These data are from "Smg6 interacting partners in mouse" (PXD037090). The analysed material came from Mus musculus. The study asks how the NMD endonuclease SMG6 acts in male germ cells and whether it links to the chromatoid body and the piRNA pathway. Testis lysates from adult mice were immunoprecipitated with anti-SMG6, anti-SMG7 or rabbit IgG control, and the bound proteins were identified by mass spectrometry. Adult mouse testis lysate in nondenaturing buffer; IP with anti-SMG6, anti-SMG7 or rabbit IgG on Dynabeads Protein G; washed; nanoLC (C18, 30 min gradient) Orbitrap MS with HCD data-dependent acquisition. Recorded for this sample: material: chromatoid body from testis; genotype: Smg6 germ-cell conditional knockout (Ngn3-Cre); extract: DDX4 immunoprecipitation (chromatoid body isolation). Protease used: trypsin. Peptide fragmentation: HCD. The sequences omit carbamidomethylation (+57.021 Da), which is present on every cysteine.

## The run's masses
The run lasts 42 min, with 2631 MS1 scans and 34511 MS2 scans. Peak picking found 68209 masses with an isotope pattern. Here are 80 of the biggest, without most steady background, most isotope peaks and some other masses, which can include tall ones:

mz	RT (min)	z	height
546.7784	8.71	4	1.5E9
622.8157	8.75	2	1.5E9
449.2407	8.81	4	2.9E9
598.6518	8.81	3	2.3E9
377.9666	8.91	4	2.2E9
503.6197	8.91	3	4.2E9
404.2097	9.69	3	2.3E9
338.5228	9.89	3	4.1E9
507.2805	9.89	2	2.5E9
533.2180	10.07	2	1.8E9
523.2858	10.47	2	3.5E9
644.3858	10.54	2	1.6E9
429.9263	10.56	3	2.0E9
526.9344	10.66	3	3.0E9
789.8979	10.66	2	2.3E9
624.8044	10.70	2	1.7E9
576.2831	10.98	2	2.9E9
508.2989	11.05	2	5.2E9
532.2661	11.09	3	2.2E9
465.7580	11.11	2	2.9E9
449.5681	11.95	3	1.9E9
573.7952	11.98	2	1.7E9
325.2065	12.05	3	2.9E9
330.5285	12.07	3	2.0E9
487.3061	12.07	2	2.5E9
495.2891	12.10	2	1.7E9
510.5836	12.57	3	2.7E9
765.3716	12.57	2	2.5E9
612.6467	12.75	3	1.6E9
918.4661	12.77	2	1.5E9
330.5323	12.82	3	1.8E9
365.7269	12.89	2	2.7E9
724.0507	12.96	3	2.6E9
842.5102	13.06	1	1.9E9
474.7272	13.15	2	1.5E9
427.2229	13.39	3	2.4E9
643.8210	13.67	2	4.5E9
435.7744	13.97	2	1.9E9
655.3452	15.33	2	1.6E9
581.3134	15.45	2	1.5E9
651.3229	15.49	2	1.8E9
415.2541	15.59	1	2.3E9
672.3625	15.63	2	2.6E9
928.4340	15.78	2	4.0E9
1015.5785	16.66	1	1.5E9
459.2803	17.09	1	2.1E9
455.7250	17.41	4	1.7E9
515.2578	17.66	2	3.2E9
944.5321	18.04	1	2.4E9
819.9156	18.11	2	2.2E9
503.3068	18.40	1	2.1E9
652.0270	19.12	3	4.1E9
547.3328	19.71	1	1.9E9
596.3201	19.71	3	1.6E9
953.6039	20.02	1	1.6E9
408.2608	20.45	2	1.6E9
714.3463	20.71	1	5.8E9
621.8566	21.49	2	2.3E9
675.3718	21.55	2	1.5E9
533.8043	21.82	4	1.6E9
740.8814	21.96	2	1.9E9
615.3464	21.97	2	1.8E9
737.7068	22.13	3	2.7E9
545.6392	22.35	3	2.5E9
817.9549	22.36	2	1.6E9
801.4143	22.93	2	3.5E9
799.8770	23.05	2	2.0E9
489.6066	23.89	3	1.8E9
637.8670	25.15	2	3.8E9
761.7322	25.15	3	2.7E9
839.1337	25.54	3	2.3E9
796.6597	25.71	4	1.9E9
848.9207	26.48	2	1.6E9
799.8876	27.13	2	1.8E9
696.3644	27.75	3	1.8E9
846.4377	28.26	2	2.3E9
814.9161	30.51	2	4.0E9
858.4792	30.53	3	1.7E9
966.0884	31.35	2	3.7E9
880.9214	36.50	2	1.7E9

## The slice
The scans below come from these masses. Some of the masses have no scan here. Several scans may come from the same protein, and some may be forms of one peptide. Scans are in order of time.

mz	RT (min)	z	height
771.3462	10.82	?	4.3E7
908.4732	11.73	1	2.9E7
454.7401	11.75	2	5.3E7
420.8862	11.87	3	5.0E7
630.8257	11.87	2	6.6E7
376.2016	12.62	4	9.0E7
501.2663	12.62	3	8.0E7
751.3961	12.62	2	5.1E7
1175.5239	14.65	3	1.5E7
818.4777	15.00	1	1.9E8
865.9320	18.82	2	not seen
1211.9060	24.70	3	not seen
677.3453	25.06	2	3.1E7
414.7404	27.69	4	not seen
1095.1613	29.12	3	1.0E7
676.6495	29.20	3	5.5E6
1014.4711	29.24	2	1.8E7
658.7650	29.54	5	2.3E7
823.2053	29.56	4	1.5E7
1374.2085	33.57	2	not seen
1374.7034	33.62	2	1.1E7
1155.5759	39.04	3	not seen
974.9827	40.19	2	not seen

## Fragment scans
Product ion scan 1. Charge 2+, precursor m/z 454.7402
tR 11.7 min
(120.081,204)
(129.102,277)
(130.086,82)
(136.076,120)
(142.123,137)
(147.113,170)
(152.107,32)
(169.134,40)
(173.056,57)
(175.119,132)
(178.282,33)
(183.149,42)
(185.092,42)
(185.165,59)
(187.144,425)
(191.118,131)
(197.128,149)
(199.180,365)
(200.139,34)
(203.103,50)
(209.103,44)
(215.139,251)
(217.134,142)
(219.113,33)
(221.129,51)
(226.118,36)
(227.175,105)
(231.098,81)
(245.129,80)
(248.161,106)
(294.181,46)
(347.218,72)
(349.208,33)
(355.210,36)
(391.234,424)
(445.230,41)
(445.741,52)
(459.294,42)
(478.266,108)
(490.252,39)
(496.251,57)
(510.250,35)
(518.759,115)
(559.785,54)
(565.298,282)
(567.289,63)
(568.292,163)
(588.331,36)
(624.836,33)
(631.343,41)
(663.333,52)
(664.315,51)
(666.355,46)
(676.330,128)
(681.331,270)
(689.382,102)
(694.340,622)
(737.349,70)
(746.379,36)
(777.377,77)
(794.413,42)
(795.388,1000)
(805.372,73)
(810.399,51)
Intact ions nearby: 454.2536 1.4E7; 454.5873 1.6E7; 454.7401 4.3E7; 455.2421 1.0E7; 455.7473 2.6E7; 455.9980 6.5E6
Peak assignments: 147.113 y1 +K; 294.181 y2 +F; 391.234 y3 +P; 478.266 y4 +S; 565.298 y5 +S; 694.340 y6 +E; 795.388 y7 +T; 215.139 b2 +IT; 129.102 y1-18; 130.086 y1-17; 676.330 y6-18; 777.377 y7-18; 197.128 b2-18; 187.144 a2; 185.092 int(SP); 203.103 int(TE-28); 217.134 int(PF-28); 231.098 int(TE); 245.129 int(PF); 120.081 imm(F)
First choice: ITESSPFK [very high]

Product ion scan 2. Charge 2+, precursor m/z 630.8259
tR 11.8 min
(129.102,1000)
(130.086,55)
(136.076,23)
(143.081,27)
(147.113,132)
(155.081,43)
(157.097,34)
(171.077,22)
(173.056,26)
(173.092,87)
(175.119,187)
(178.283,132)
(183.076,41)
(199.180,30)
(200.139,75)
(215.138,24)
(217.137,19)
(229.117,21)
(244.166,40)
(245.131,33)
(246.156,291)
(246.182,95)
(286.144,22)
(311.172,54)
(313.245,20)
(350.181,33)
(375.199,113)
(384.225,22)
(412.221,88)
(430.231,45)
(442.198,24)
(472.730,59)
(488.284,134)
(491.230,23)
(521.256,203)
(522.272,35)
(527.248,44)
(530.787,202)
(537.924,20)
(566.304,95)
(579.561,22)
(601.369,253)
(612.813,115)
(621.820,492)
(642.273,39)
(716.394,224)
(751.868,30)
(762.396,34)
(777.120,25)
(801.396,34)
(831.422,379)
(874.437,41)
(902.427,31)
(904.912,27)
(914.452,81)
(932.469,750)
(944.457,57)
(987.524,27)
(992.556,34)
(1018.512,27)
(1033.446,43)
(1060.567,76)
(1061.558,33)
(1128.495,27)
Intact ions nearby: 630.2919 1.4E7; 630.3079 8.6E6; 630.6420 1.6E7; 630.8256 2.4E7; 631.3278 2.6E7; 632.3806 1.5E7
Peak assignments: 175.119 y1 +R; 246.156 y2 +A; 375.199 y3 +E; 488.284 y4 +L; 601.369 y5 +L; 716.394 y6 +D; 831.422 y7 +D; 932.469 y8 +T; 1060.567 y9 +K; 530.787 y9^2; 566.304 y10^2 +A; 430.231 b4; 914.452 y8-18; 522.272 y9-17^2; 183.076 b2-18; 311.172 b3-18; 412.221 b4-18; 527.248 b5-18; 642.273 b6-18; 173.092 a2; 621.820 precursor-18^2; 200.139 int(AK); 229.117 int(DL)
First choice: EAKTDDLLEAR [very high]

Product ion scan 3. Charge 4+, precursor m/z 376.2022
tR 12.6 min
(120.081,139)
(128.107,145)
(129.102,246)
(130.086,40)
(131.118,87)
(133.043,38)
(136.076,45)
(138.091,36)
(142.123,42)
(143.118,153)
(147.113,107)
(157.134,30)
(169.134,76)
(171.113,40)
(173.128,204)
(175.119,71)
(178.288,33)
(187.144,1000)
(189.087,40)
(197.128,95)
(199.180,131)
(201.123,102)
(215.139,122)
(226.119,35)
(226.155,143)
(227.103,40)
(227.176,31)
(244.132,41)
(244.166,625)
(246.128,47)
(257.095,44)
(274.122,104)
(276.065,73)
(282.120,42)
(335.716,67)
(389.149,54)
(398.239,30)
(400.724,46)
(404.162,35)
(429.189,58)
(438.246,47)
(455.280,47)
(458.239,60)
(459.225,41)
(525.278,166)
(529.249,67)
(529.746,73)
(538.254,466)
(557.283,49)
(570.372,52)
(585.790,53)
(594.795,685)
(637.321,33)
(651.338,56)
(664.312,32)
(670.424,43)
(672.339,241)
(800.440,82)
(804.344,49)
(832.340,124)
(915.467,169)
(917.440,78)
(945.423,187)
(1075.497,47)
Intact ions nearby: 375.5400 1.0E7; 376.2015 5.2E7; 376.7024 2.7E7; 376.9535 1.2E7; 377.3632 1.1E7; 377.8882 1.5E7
Peak assignments: 147.113 y1 +K; 244.166 y2 +P; 438.246 y4 +GH; 525.278 y5 +S; 800.440 y7 +KF; 400.724 y7^2; 915.467 y8 +D; 458.239 y8^2; 1075.497 y9 +C; 538.254 y9^2; 594.795 y10^2 +L; 651.338 y11^2 +I; 201.123 b2 +VT; 129.102 y1-18; 130.086 y1-17; 226.155 y2-18; 529.249 y9-18^2; 529.746 y9-17^2; 585.790 y10-18^2; 173.128 a2; 187.144 int(TI-28); 197.128 int(TI-18); 199.180 int(IL-28); 215.139 int(TI); 227.176 int(IL); 244.132 int(DK); 246.128 int(LC-28); 274.122 int(LC); 276.065 int(CD); 282.120 int(SGH); 389.149 int(LCD); 404.162 int(CDK); 429.189 int(FSGH); 120.081 imm(F); 133.043 imm(C(cam))
First choice: VTILCDKFSGHPK [very high]

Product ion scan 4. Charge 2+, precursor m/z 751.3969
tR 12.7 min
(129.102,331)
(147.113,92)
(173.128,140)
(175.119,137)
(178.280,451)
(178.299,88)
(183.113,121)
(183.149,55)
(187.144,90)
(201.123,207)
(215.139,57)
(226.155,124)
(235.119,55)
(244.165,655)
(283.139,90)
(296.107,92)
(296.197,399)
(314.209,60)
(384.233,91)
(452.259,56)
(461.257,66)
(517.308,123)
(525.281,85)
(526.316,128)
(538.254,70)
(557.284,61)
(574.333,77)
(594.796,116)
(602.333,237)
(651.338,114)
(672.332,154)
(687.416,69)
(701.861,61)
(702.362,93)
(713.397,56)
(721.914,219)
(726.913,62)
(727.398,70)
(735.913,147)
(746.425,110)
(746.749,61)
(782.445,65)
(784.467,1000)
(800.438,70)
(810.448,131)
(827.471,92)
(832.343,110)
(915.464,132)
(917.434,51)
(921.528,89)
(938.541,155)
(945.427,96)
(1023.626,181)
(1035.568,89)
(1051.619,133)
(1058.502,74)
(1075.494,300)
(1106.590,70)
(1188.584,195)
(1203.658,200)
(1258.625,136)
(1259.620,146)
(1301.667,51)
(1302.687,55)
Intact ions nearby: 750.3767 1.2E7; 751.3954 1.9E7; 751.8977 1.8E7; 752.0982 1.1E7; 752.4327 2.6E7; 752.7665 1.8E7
The same neutral mass as scan 3, at another charge and at about the same time. The peaks in common include that scan's y2, y5, y7, y8, y9, y9^2, y10^2 and y11^2.
Peak assignments: 147.113 y1 +K; 244.165 y2 +P; 525.281 y5 +SGH; 800.438 y7 +KF; 915.464 y8 +D; 1075.494 y9 +C; 538.254 y9^2; 1188.584 y10 +L; 594.796 y10^2; 1301.667 y11 +I; 651.338 y11^2; 701.861 y12^2 +T; 201.123 b2 +VT; 314.209 b3 +I; 1258.625 b11; 129.102 y1-18; 226.155 y2-18; 183.113 b2-18; 296.197 b3-18; 173.128 a2; 702.362 y12^2+i; 1259.620 b11+i
First choice: VTILCDKFSGHPK [very high]
Probably co-isolated: QVRPVTEKLPANHPLLTGQR (3+, m/z 752.10): 175.119 y1; 384.233 b3; 574.333 y5; 687.416 y6; 784.467 y7; 810.448 b7; 921.528 y8; 938.541 b8; 1035.568 y9; 1051.619 b9; 1203.658 y11

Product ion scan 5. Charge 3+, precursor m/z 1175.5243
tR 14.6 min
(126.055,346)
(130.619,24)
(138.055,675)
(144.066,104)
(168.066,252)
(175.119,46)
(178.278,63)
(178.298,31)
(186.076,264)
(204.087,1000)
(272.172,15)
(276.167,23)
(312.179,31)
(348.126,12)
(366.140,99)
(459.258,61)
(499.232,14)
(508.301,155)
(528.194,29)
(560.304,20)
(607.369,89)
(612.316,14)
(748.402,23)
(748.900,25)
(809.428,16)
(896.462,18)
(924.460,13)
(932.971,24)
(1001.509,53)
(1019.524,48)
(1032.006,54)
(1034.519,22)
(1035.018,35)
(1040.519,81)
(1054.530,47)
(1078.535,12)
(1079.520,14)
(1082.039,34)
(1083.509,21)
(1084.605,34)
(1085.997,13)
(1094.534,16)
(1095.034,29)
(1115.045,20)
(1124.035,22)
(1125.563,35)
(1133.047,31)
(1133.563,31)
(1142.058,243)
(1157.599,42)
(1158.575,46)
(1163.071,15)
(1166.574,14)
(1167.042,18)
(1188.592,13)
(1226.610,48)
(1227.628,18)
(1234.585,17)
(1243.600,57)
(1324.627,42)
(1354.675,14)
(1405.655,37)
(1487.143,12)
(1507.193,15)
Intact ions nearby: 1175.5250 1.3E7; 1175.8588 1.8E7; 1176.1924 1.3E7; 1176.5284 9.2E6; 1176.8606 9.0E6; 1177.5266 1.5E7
Peak assignments: 175.119 y1 +R; 312.179 y2 +H; 508.301 y4 +PV; 607.369 y5 +V; 809.428 y7 +SD; 896.462 y8 +S; 1054.530 y10 +GT; 1125.563 y11 +A; 1226.610 y12 +T; 1354.675 y13 +Q; 932.971 y17^2; 499.232 b5; 612.316 b6 +I; 924.460 y17-17^2; 138.055 HexNAc fragment oxonium; 144.066 HexNAc fragment oxonium; 168.066 HexNAc-2H2O oxonium; 186.076 HexNAc-H2O oxonium; 204.087 HexNAc oxonium; 366.140 HexHexNAc oxonium; 528.194 Hex2HexNAc oxonium; 1040.519 Y0^2; 1142.058 Y1^2; 1243.600 Y2^2; 1324.627 Y3^2; 1405.655 Y4^2
First choice: AGSPWINQTAGTSSDVPVHR carrying about 1445 Da of N-glycan of unsettled composition [high]

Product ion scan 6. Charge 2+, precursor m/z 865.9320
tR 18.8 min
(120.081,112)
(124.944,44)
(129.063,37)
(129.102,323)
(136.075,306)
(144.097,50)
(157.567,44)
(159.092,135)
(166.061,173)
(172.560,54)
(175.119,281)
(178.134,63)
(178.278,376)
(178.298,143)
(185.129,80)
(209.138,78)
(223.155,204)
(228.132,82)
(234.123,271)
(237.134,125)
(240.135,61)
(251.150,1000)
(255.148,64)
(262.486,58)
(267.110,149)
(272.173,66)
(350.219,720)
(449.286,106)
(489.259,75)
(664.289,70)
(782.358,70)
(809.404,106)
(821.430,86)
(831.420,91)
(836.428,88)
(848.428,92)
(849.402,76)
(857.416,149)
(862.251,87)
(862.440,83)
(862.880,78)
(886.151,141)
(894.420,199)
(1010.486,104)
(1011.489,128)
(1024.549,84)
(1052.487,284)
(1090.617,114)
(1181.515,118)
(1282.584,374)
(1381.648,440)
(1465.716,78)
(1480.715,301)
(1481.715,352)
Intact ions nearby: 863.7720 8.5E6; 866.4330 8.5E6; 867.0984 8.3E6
Peak assignments: 175.119 y1 +R; 894.420 y8; 1052.487 y10 +GT; 1181.515 y11 +E; 1282.584 y12 +T; 1381.648 y13 +V; 1480.715 y14 +V; 809.404 y15^2 +H; 251.150 b2 +LH; 350.219 b3 +V; 449.286 b4 +V; 223.155 a2; 857.416 precursor-17^2; 209.138 int(HV-28); 237.134 int(HV); 120.081 imm(F); 1481.715 y14+i
First choice: LHVVTEGTGPMAEFSR [very high]

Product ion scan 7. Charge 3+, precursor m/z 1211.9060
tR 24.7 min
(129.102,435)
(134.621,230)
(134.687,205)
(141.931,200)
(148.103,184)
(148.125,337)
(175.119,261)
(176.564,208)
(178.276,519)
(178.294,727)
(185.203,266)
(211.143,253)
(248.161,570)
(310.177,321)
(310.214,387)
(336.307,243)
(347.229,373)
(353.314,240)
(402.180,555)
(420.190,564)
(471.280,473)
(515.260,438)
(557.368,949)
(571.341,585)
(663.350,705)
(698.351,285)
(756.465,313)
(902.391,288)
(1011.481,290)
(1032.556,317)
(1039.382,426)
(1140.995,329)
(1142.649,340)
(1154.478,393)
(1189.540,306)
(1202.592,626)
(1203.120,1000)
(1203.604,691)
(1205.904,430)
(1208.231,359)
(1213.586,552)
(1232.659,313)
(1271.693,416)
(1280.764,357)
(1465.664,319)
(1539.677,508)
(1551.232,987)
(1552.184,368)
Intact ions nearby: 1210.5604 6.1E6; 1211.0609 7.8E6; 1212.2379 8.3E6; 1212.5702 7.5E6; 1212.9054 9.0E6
Peak assignments: 248.161 y2 +TK; 347.229 y3 +V; 557.368 y5 +PI; 756.465 y7 +AQ; 1142.649 y10 +KEE; 1271.693 y11 +E; 1551.232 y26^2; 420.190 b4; 129.102 y1-18; 402.180 b4-18; 515.260 b5-18; 1205.904 precursor-18^3; 310.214 int(PIV)
First choice: ANFSLPEKCDYMDEVTYGELEKEEAQPIVTK [high]

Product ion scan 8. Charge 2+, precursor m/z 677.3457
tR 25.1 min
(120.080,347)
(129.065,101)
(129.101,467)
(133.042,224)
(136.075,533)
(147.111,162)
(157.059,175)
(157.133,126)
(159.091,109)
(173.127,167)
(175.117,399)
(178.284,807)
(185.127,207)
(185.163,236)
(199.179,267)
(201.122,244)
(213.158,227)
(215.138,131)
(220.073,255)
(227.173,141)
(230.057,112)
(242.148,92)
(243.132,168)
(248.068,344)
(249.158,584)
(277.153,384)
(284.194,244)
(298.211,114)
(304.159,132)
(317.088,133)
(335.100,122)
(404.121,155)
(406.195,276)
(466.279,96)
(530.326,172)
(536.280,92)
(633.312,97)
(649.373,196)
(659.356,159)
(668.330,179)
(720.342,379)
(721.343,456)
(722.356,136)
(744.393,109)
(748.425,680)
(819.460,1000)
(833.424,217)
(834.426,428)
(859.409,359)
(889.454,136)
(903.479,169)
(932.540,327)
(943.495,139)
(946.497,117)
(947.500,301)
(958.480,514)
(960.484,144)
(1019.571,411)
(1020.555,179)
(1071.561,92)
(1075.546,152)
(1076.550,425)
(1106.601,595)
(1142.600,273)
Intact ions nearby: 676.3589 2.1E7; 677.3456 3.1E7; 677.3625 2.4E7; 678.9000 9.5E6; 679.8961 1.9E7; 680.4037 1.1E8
Peak assignments: 175.117 y1 +R; 304.159 y2 +E; 530.326 y4 +II; 748.425 y6 +AF; 819.460 y7 +A; 932.540 y8 +L; 1019.571 y9 +S; 1106.601 y10 +S; 248.068 b2 +CS; 335.100 b3 +S; 230.057 b2-18; 317.088 b3-18; 404.121 b4-18; 133.042 a1; 220.073 a2; 668.330 precursor-18^2; 120.080 imm(F)
First choice: CSSSLAAFIIER [very high]
Probably co-isolated: YLELISSIEER (2+, m/z 676.36): 277.153 b2; 406.195 b3; 633.312 y5; 720.342 y6; 833.424 y7; 1075.546 y9

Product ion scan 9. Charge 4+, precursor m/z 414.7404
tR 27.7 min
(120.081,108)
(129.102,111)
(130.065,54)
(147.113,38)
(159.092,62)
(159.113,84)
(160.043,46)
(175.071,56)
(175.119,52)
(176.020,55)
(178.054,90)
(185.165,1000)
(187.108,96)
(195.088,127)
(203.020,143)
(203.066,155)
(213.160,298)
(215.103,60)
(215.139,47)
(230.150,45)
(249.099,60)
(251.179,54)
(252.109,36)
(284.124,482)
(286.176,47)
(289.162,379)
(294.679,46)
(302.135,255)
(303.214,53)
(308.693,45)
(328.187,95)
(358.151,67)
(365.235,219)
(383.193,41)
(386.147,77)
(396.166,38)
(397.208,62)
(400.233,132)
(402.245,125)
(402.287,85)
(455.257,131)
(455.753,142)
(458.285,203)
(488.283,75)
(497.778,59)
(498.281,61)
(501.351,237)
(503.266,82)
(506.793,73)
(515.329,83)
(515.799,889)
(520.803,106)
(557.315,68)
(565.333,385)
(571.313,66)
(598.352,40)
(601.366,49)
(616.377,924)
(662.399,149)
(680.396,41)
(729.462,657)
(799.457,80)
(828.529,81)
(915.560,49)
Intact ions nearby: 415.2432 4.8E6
Peak assignments: 175.119 y1 +R; 289.162 y3 +GG; 402.245 y4 +L; 515.329 y5 +L; 662.399 y6 +F; 799.457 y7 +H; 400.233 y7^2; 520.803 y9^2 +LQ; 230.150 b2 +TK; 503.266 b4 +WS; 497.778 b8^2; 571.313 b9^2 +F; 455.753 y8-17^2; 120.081 imm(F); 159.092 imm(W); 498.281 b8^2+i
First choice: TKWSLLQHFLLGGR [very high]

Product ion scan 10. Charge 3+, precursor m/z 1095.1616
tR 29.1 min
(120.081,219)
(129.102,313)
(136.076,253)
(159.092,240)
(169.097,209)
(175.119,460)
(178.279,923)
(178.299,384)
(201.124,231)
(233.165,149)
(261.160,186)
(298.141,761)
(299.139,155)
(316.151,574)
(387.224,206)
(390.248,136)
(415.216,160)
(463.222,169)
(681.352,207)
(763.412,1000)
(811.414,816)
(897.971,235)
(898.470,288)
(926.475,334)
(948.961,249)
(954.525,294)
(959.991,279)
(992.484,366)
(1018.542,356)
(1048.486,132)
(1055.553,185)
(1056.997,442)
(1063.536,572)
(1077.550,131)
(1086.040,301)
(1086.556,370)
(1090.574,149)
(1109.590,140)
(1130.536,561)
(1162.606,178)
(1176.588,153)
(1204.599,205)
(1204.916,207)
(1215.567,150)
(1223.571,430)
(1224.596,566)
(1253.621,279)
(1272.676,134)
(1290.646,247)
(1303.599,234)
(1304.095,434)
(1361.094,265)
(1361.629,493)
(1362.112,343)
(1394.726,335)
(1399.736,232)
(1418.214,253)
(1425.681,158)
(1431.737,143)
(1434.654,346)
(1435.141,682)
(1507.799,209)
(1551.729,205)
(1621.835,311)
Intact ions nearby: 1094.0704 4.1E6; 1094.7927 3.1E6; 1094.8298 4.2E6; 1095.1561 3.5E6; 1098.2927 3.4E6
Peak assignments: 175.119 y1 +R; 390.248 y3 +SK; 763.412 y6 +PFE; 926.475 y7 +Y; 1063.536 y8 +H; 1162.606 y9 +V; 1290.646 y10 +Q; 681.352 y11^2 +A; 1621.835 y13 +PY; 811.414 y13^2; 948.961 y16^2 +GSM; 992.484 y17^2 +S; 1056.997 y18^2 +E; 1130.536 y19^2 +F; 1223.571 y20^2 +W; 1303.599 y21^2 +C; 1361.094 y22^2 +D; 1434.654 y23^2 +F; 316.151 b3 +VSE; 415.216 b4 +V; 1048.486 y18-17^2; 169.097 b2-18; 298.141 b3-18; 387.224 a4; 463.222 int(SEVF); 120.081 imm(F); 136.076 imm(Y); 159.092 imm(W); 1304.095 y21^2+i
First choice: VSEVFDCWFESGSMPYAQVHYPFESKR isolated at M+1 [very high]

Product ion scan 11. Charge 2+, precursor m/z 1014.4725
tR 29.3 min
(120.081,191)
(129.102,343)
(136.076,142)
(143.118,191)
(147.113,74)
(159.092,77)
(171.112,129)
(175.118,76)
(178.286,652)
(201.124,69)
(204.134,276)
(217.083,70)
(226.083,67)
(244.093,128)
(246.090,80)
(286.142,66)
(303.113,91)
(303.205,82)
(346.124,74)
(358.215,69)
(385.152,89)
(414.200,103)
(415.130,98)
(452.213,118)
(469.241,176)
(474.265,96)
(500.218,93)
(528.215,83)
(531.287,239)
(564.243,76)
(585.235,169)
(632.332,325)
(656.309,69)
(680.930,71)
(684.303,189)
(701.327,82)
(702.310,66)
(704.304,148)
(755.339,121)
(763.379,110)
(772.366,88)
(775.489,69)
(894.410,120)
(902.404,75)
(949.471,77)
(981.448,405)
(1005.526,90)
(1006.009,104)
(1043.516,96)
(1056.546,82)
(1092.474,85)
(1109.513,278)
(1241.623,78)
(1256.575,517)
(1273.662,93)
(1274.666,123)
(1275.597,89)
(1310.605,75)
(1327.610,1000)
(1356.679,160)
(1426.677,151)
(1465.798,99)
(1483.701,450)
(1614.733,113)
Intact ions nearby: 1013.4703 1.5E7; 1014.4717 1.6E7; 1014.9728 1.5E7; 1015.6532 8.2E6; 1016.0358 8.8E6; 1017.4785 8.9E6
Peak assignments: 147.113 y1 +K; 204.134 y2 +G; 303.205 y3 +V; 474.265 y5 +GN; 531.287 y6 +G; 632.332 y7 +T; 763.379 y8 +M; 894.410 y9 +M; 981.448 y10 +S; 1109.513 y11 +Q; 1256.575 y12 +F; 1327.610 y13 +A; 1426.677 y14 +V; 1483.701 y15 +G; 1614.733 y16 +M; 171.112 b2 +GL; 414.200 b4 +EN; 701.327 b7 +MGV; 772.366 b8 +A; 129.102 y1-18; 1092.474 y11-17; 528.215 b5-17; 585.235 b6-17; 684.303 b7-17; 755.339 b8-17; 902.404 b9-17; 143.118 a2; 226.083 int(EN-18); 244.093 int(EN); 246.090 int(NM); 303.113 int(NMG); 120.081 imm(F)
First choice: GLENMGVAFQSMMTGGNVGK [very high]

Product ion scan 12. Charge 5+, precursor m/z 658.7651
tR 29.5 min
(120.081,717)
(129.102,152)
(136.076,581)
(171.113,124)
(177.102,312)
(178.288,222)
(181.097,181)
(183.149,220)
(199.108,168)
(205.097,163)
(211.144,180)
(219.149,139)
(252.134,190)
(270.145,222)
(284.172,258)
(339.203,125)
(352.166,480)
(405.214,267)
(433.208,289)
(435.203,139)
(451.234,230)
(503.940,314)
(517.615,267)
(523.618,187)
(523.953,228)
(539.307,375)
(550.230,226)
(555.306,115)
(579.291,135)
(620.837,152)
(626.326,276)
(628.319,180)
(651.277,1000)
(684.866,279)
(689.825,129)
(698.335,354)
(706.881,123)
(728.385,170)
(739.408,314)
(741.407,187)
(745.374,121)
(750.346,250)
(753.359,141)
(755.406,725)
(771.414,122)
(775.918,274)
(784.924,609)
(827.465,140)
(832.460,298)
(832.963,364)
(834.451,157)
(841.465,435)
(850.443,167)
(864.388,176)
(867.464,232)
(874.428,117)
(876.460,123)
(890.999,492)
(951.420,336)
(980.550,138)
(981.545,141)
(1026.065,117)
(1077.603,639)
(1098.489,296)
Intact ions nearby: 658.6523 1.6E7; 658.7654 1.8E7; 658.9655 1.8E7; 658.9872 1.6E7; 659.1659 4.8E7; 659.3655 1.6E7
Peak assignments: 284.172 y2 +HK; 626.326 y5 +NLD; 739.408 y6 +I; 867.464 y7 +Q; 980.550 y8 +L; 1077.603 y9 +P; 539.307 y9^2; 620.837 y10^2 +Y; 706.881 y12^2 +TA; 755.406 y13^2 +P; 503.940 y13^3; 211.144 b2 +LP; 684.866 b11^2; 741.407 b12^2 +I; 784.924 b13^2 +S; 523.618 b13^3; 841.465 b14^2 +L; 890.999 b15^2 +V; 129.102 y1-18; 850.443 y7-17; 775.918 b13-18^2; 832.460 b14-18^2; 981.545 b17-17^2; 183.149 a2; 171.113 int(PT-28); 181.097 int(PT-18); 199.108 int(PT); 252.134 int(PTA-18); 270.145 int(PTA); 339.203 int(PLQ); 433.208 int(PTAY); 120.081 imm(F); 136.076 imm(Y); 523.953 b13^3+i; 832.963 b14-18^2+i
First choice: LPMFYLVNRPHISLVPTAYPLQINLDHK [very high]

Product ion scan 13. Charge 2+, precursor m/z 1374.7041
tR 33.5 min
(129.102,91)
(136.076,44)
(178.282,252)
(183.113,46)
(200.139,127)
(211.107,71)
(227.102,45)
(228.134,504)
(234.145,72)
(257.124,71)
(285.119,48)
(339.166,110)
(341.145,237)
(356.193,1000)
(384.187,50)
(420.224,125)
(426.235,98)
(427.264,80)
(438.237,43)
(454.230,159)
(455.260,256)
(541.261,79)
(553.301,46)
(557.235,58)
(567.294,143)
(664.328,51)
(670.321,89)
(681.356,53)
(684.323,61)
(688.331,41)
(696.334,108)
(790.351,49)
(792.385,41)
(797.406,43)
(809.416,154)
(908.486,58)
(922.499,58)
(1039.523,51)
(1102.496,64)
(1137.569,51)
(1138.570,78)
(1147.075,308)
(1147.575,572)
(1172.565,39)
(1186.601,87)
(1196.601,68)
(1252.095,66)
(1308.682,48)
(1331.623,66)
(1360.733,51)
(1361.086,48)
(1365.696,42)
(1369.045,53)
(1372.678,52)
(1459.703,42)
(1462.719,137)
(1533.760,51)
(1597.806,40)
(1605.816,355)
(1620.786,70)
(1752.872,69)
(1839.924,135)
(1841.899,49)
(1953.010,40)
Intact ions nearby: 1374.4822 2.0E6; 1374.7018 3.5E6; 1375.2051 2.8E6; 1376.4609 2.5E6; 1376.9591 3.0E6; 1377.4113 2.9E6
Peak assignments: 234.145 y2 +SK; 420.224 y3 +W; 567.294 y4 +F; 696.334 y5 +E; 809.416 y6 +L; 922.499 y7 +I; 1308.682 y10 +EEK; 1605.816 y13 +PAE; 1752.872 y14 +F; 1839.924 y15 +S; 1953.010 y16 +I; 1147.075 y19^2 +PEN; 1196.601 y20^2 +V; 228.134 b2 +VQ; 356.193 b3 +Q; 455.260 b4 +V; 681.356 b6 +PE; 908.486 b8 +NI; 129.102 y1-18; 792.385 y6-17; 1138.570 y19-17^2; 211.107 b2-17; 339.166 b3-17; 438.237 b4-17; 664.328 b6-17; 200.139 a2; 427.264 a4; 1365.696 precursor-17^2; 227.102 int(PE); 257.124 int(QQ); 341.145 int(PEN); 454.230 int(QVPE); 541.261 int(PENIS); 684.323 int(PAEEEK); 688.331 int(PENISF); 1147.575 y19^2+i
First choice: VQQVPENISFPAEEEKILEFWSK isolated at M+1 [very high]

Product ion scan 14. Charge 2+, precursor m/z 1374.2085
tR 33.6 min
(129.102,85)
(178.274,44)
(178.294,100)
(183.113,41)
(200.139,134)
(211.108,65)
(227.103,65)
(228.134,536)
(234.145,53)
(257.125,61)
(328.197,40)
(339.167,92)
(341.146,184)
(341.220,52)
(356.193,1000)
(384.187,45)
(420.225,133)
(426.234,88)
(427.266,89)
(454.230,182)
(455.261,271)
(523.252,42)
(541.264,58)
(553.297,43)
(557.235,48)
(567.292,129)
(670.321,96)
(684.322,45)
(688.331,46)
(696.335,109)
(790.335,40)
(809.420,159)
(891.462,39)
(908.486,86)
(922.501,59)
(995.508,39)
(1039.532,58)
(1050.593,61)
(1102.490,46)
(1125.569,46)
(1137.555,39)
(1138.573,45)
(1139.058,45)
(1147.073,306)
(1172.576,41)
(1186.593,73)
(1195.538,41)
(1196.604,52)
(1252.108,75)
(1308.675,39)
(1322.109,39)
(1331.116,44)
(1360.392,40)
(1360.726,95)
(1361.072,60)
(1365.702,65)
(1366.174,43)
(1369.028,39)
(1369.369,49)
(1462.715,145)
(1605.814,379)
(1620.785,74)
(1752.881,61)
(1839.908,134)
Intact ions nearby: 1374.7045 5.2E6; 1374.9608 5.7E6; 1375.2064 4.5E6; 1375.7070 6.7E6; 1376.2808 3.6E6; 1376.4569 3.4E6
Peak assignments: 234.145 y2 +SK; 420.225 y3 +W; 567.292 y4 +F; 696.335 y5 +E; 809.420 y6 +L; 922.501 y7 +I; 1050.593 y8 +K; 1308.675 y10 +EE; 1605.814 y13 +PAE; 1752.881 y14 +F; 1839.908 y15 +S; 1147.073 y19^2; 1196.604 y20^2 +V; 228.134 b2 +VQ; 356.193 b3 +Q; 455.261 b4 +V; 908.486 b8; 995.508 b9 +S; 129.102 y1-18; 1138.573 y19-17^2; 1252.108 y21-17^2; 211.108 b2-17; 339.167 b3-17; 891.462 b8-17; 1125.569 b10-17; 200.139 a2; 328.197 a3; 427.266 a4; 1365.702 precursor-17^2; 227.103 int(PE); 257.125 int(QQ); 341.146 int(PEN); 454.230 int(QVPE); 541.264 int(PENIS); 684.322 int(PAEEEK); 688.331 int(PENISF)
First choice: VQQVPENISFPAEEEKILEFWSK [high]

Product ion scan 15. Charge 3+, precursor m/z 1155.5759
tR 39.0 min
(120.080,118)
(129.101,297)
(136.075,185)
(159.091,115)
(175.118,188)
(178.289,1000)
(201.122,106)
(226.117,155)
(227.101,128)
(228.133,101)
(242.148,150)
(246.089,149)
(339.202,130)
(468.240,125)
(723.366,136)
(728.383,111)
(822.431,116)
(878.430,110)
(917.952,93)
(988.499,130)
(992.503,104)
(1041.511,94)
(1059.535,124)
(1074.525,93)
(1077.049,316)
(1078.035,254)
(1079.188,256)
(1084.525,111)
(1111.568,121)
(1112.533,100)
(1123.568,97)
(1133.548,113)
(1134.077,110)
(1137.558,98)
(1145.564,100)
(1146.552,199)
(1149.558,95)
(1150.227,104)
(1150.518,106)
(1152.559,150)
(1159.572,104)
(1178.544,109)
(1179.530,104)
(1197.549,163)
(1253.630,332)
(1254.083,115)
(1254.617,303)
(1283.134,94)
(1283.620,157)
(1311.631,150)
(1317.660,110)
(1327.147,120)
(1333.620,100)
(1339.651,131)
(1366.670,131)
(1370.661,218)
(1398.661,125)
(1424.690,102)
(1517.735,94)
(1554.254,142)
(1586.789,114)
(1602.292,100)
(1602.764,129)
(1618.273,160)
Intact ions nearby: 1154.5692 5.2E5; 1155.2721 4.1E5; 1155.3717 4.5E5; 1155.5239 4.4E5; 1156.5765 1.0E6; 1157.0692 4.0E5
Peak assignments: 723.366 y6; 822.431 y7 +V; 1152.559 y10 +CAV; 1370.661 y12 +AF; 1517.735 y13 +F; 917.952 y16^2 +GPY; 228.133 b2 +VQ; 129.101 y1-18; 1311.631 y24-17^2; 1554.254 y28-17^2; 1074.525 b20-18^2; 1149.558 precursor-18^3; 120.080 imm(F); 136.075 imm(Y)
First choice: VQLDLKETVTTGN[Deamidated]VMGPYFAFCAVVDGIQYK [low]

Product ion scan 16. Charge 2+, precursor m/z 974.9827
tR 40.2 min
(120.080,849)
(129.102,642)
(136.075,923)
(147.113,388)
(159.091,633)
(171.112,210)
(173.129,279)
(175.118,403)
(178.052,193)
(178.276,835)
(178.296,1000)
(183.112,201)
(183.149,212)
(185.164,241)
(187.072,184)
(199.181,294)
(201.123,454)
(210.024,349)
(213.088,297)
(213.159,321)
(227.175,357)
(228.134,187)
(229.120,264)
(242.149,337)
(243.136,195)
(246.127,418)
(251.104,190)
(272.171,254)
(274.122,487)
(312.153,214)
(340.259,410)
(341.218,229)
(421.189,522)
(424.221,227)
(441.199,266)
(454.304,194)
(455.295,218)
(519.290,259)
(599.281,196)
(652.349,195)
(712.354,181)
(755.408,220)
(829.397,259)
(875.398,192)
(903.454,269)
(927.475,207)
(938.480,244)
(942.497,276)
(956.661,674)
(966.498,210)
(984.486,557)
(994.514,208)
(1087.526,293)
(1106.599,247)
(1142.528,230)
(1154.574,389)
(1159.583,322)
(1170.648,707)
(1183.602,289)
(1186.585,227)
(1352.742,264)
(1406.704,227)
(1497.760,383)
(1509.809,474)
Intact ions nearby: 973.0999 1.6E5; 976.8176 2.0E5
Peak assignments: 147.113 y1 +K; 424.221 y3 +NY; 927.475 y8; 984.486 y9 +G; 274.122 b2 +CL; 421.189 b3 +F; 129.102 y1-18; 829.397 y15-17^2; 246.127 a2; 242.149 int(AAV); 120.080 imm(F); 136.075 imm(Y)
First choice: CLFLTSELGFDAAVNYK isolated at M+1 [moderate]

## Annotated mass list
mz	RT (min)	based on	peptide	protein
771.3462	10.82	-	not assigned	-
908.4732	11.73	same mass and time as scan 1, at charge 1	ITESSPFK	Adad1
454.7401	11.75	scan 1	ITESSPFK	Adad1
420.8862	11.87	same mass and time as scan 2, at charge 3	EAKTDDLLEAR	Adad1
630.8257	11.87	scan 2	EAKTDDLLEAR	Adad1
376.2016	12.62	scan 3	VTILCDKFSGHPK	Pabpn1 (or a close relative)
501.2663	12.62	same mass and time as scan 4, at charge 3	VTILCDKFSGHPK	Pabpn1 (or a close relative)
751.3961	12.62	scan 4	VTILCDKFSGHPK	Pabpn1 (or a close relative)
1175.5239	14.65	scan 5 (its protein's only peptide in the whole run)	AGSPWINQTAGTSSDVPVHR with an N-glycan of about 1445 Da, composition not settled	Prss50 (rests on one peptide)
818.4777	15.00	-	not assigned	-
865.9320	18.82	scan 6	LHVVTEGTGPMAEFSR	Kctd19
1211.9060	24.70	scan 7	ANFSLPEKCDYMDEVTYGELEKEEAQPIVTK	Hnrnpul2
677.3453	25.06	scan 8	CSSSLAAFIIER	Adad1
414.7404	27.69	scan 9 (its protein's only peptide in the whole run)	TKWSLLQHFLLGGR	Dpy19l2 (rests on one peptide)
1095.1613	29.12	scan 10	VSEVFDCWFESGSMPYAQVHYPFESKR isolated at M+1	Iars1
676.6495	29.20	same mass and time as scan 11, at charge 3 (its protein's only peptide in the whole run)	GLENMGVAFQSMMTGGNVGK	Ptgr2 (rests on one peptide)
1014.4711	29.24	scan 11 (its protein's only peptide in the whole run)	GLENMGVAFQSMMTGGNVGK	Ptgr2 (rests on one peptide)
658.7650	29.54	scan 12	LPMFYLVNRPHISLVPTAYPLQINLDHK	Adad1
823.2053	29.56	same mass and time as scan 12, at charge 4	LPMFYLVNRPHISLVPTAYPLQINLDHK	Adad1
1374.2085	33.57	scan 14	VQQVPENISFPAEEEKILEFWSK	Iars1
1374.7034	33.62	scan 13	VQQVPENISFPAEEEKILEFWSK isolated at M+1	Iars1
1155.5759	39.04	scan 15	VQLDLKETVTTGN[Deamidated]VMGPYFAFCAVVDGIQYK (uncertain)	Adad1, if the peptide is right
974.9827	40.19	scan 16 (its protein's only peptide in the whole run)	CLFLTSELGFDAAVNYK isolated at M+1 (uncertain)	Ptgr2, if the peptide is right (rests on one peptide)

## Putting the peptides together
- Scans 1, 2, 8 and 12: 4 peptides of Adenosine deaminase domain-containing protein 1 (Adad1, Q5SUE7). These scans cover residues 272-283, 485-512, 535-542 and 566-576 of its 619 residues. Scan 15 may belong here too.
- Scans 10, 13 and 14: 2 peptides of Isoleucine--tRNA ligase, cytoplasmic (Iars1, Q8BU30). These scans cover residues 2-24 and 520-546 of its 1262 residues.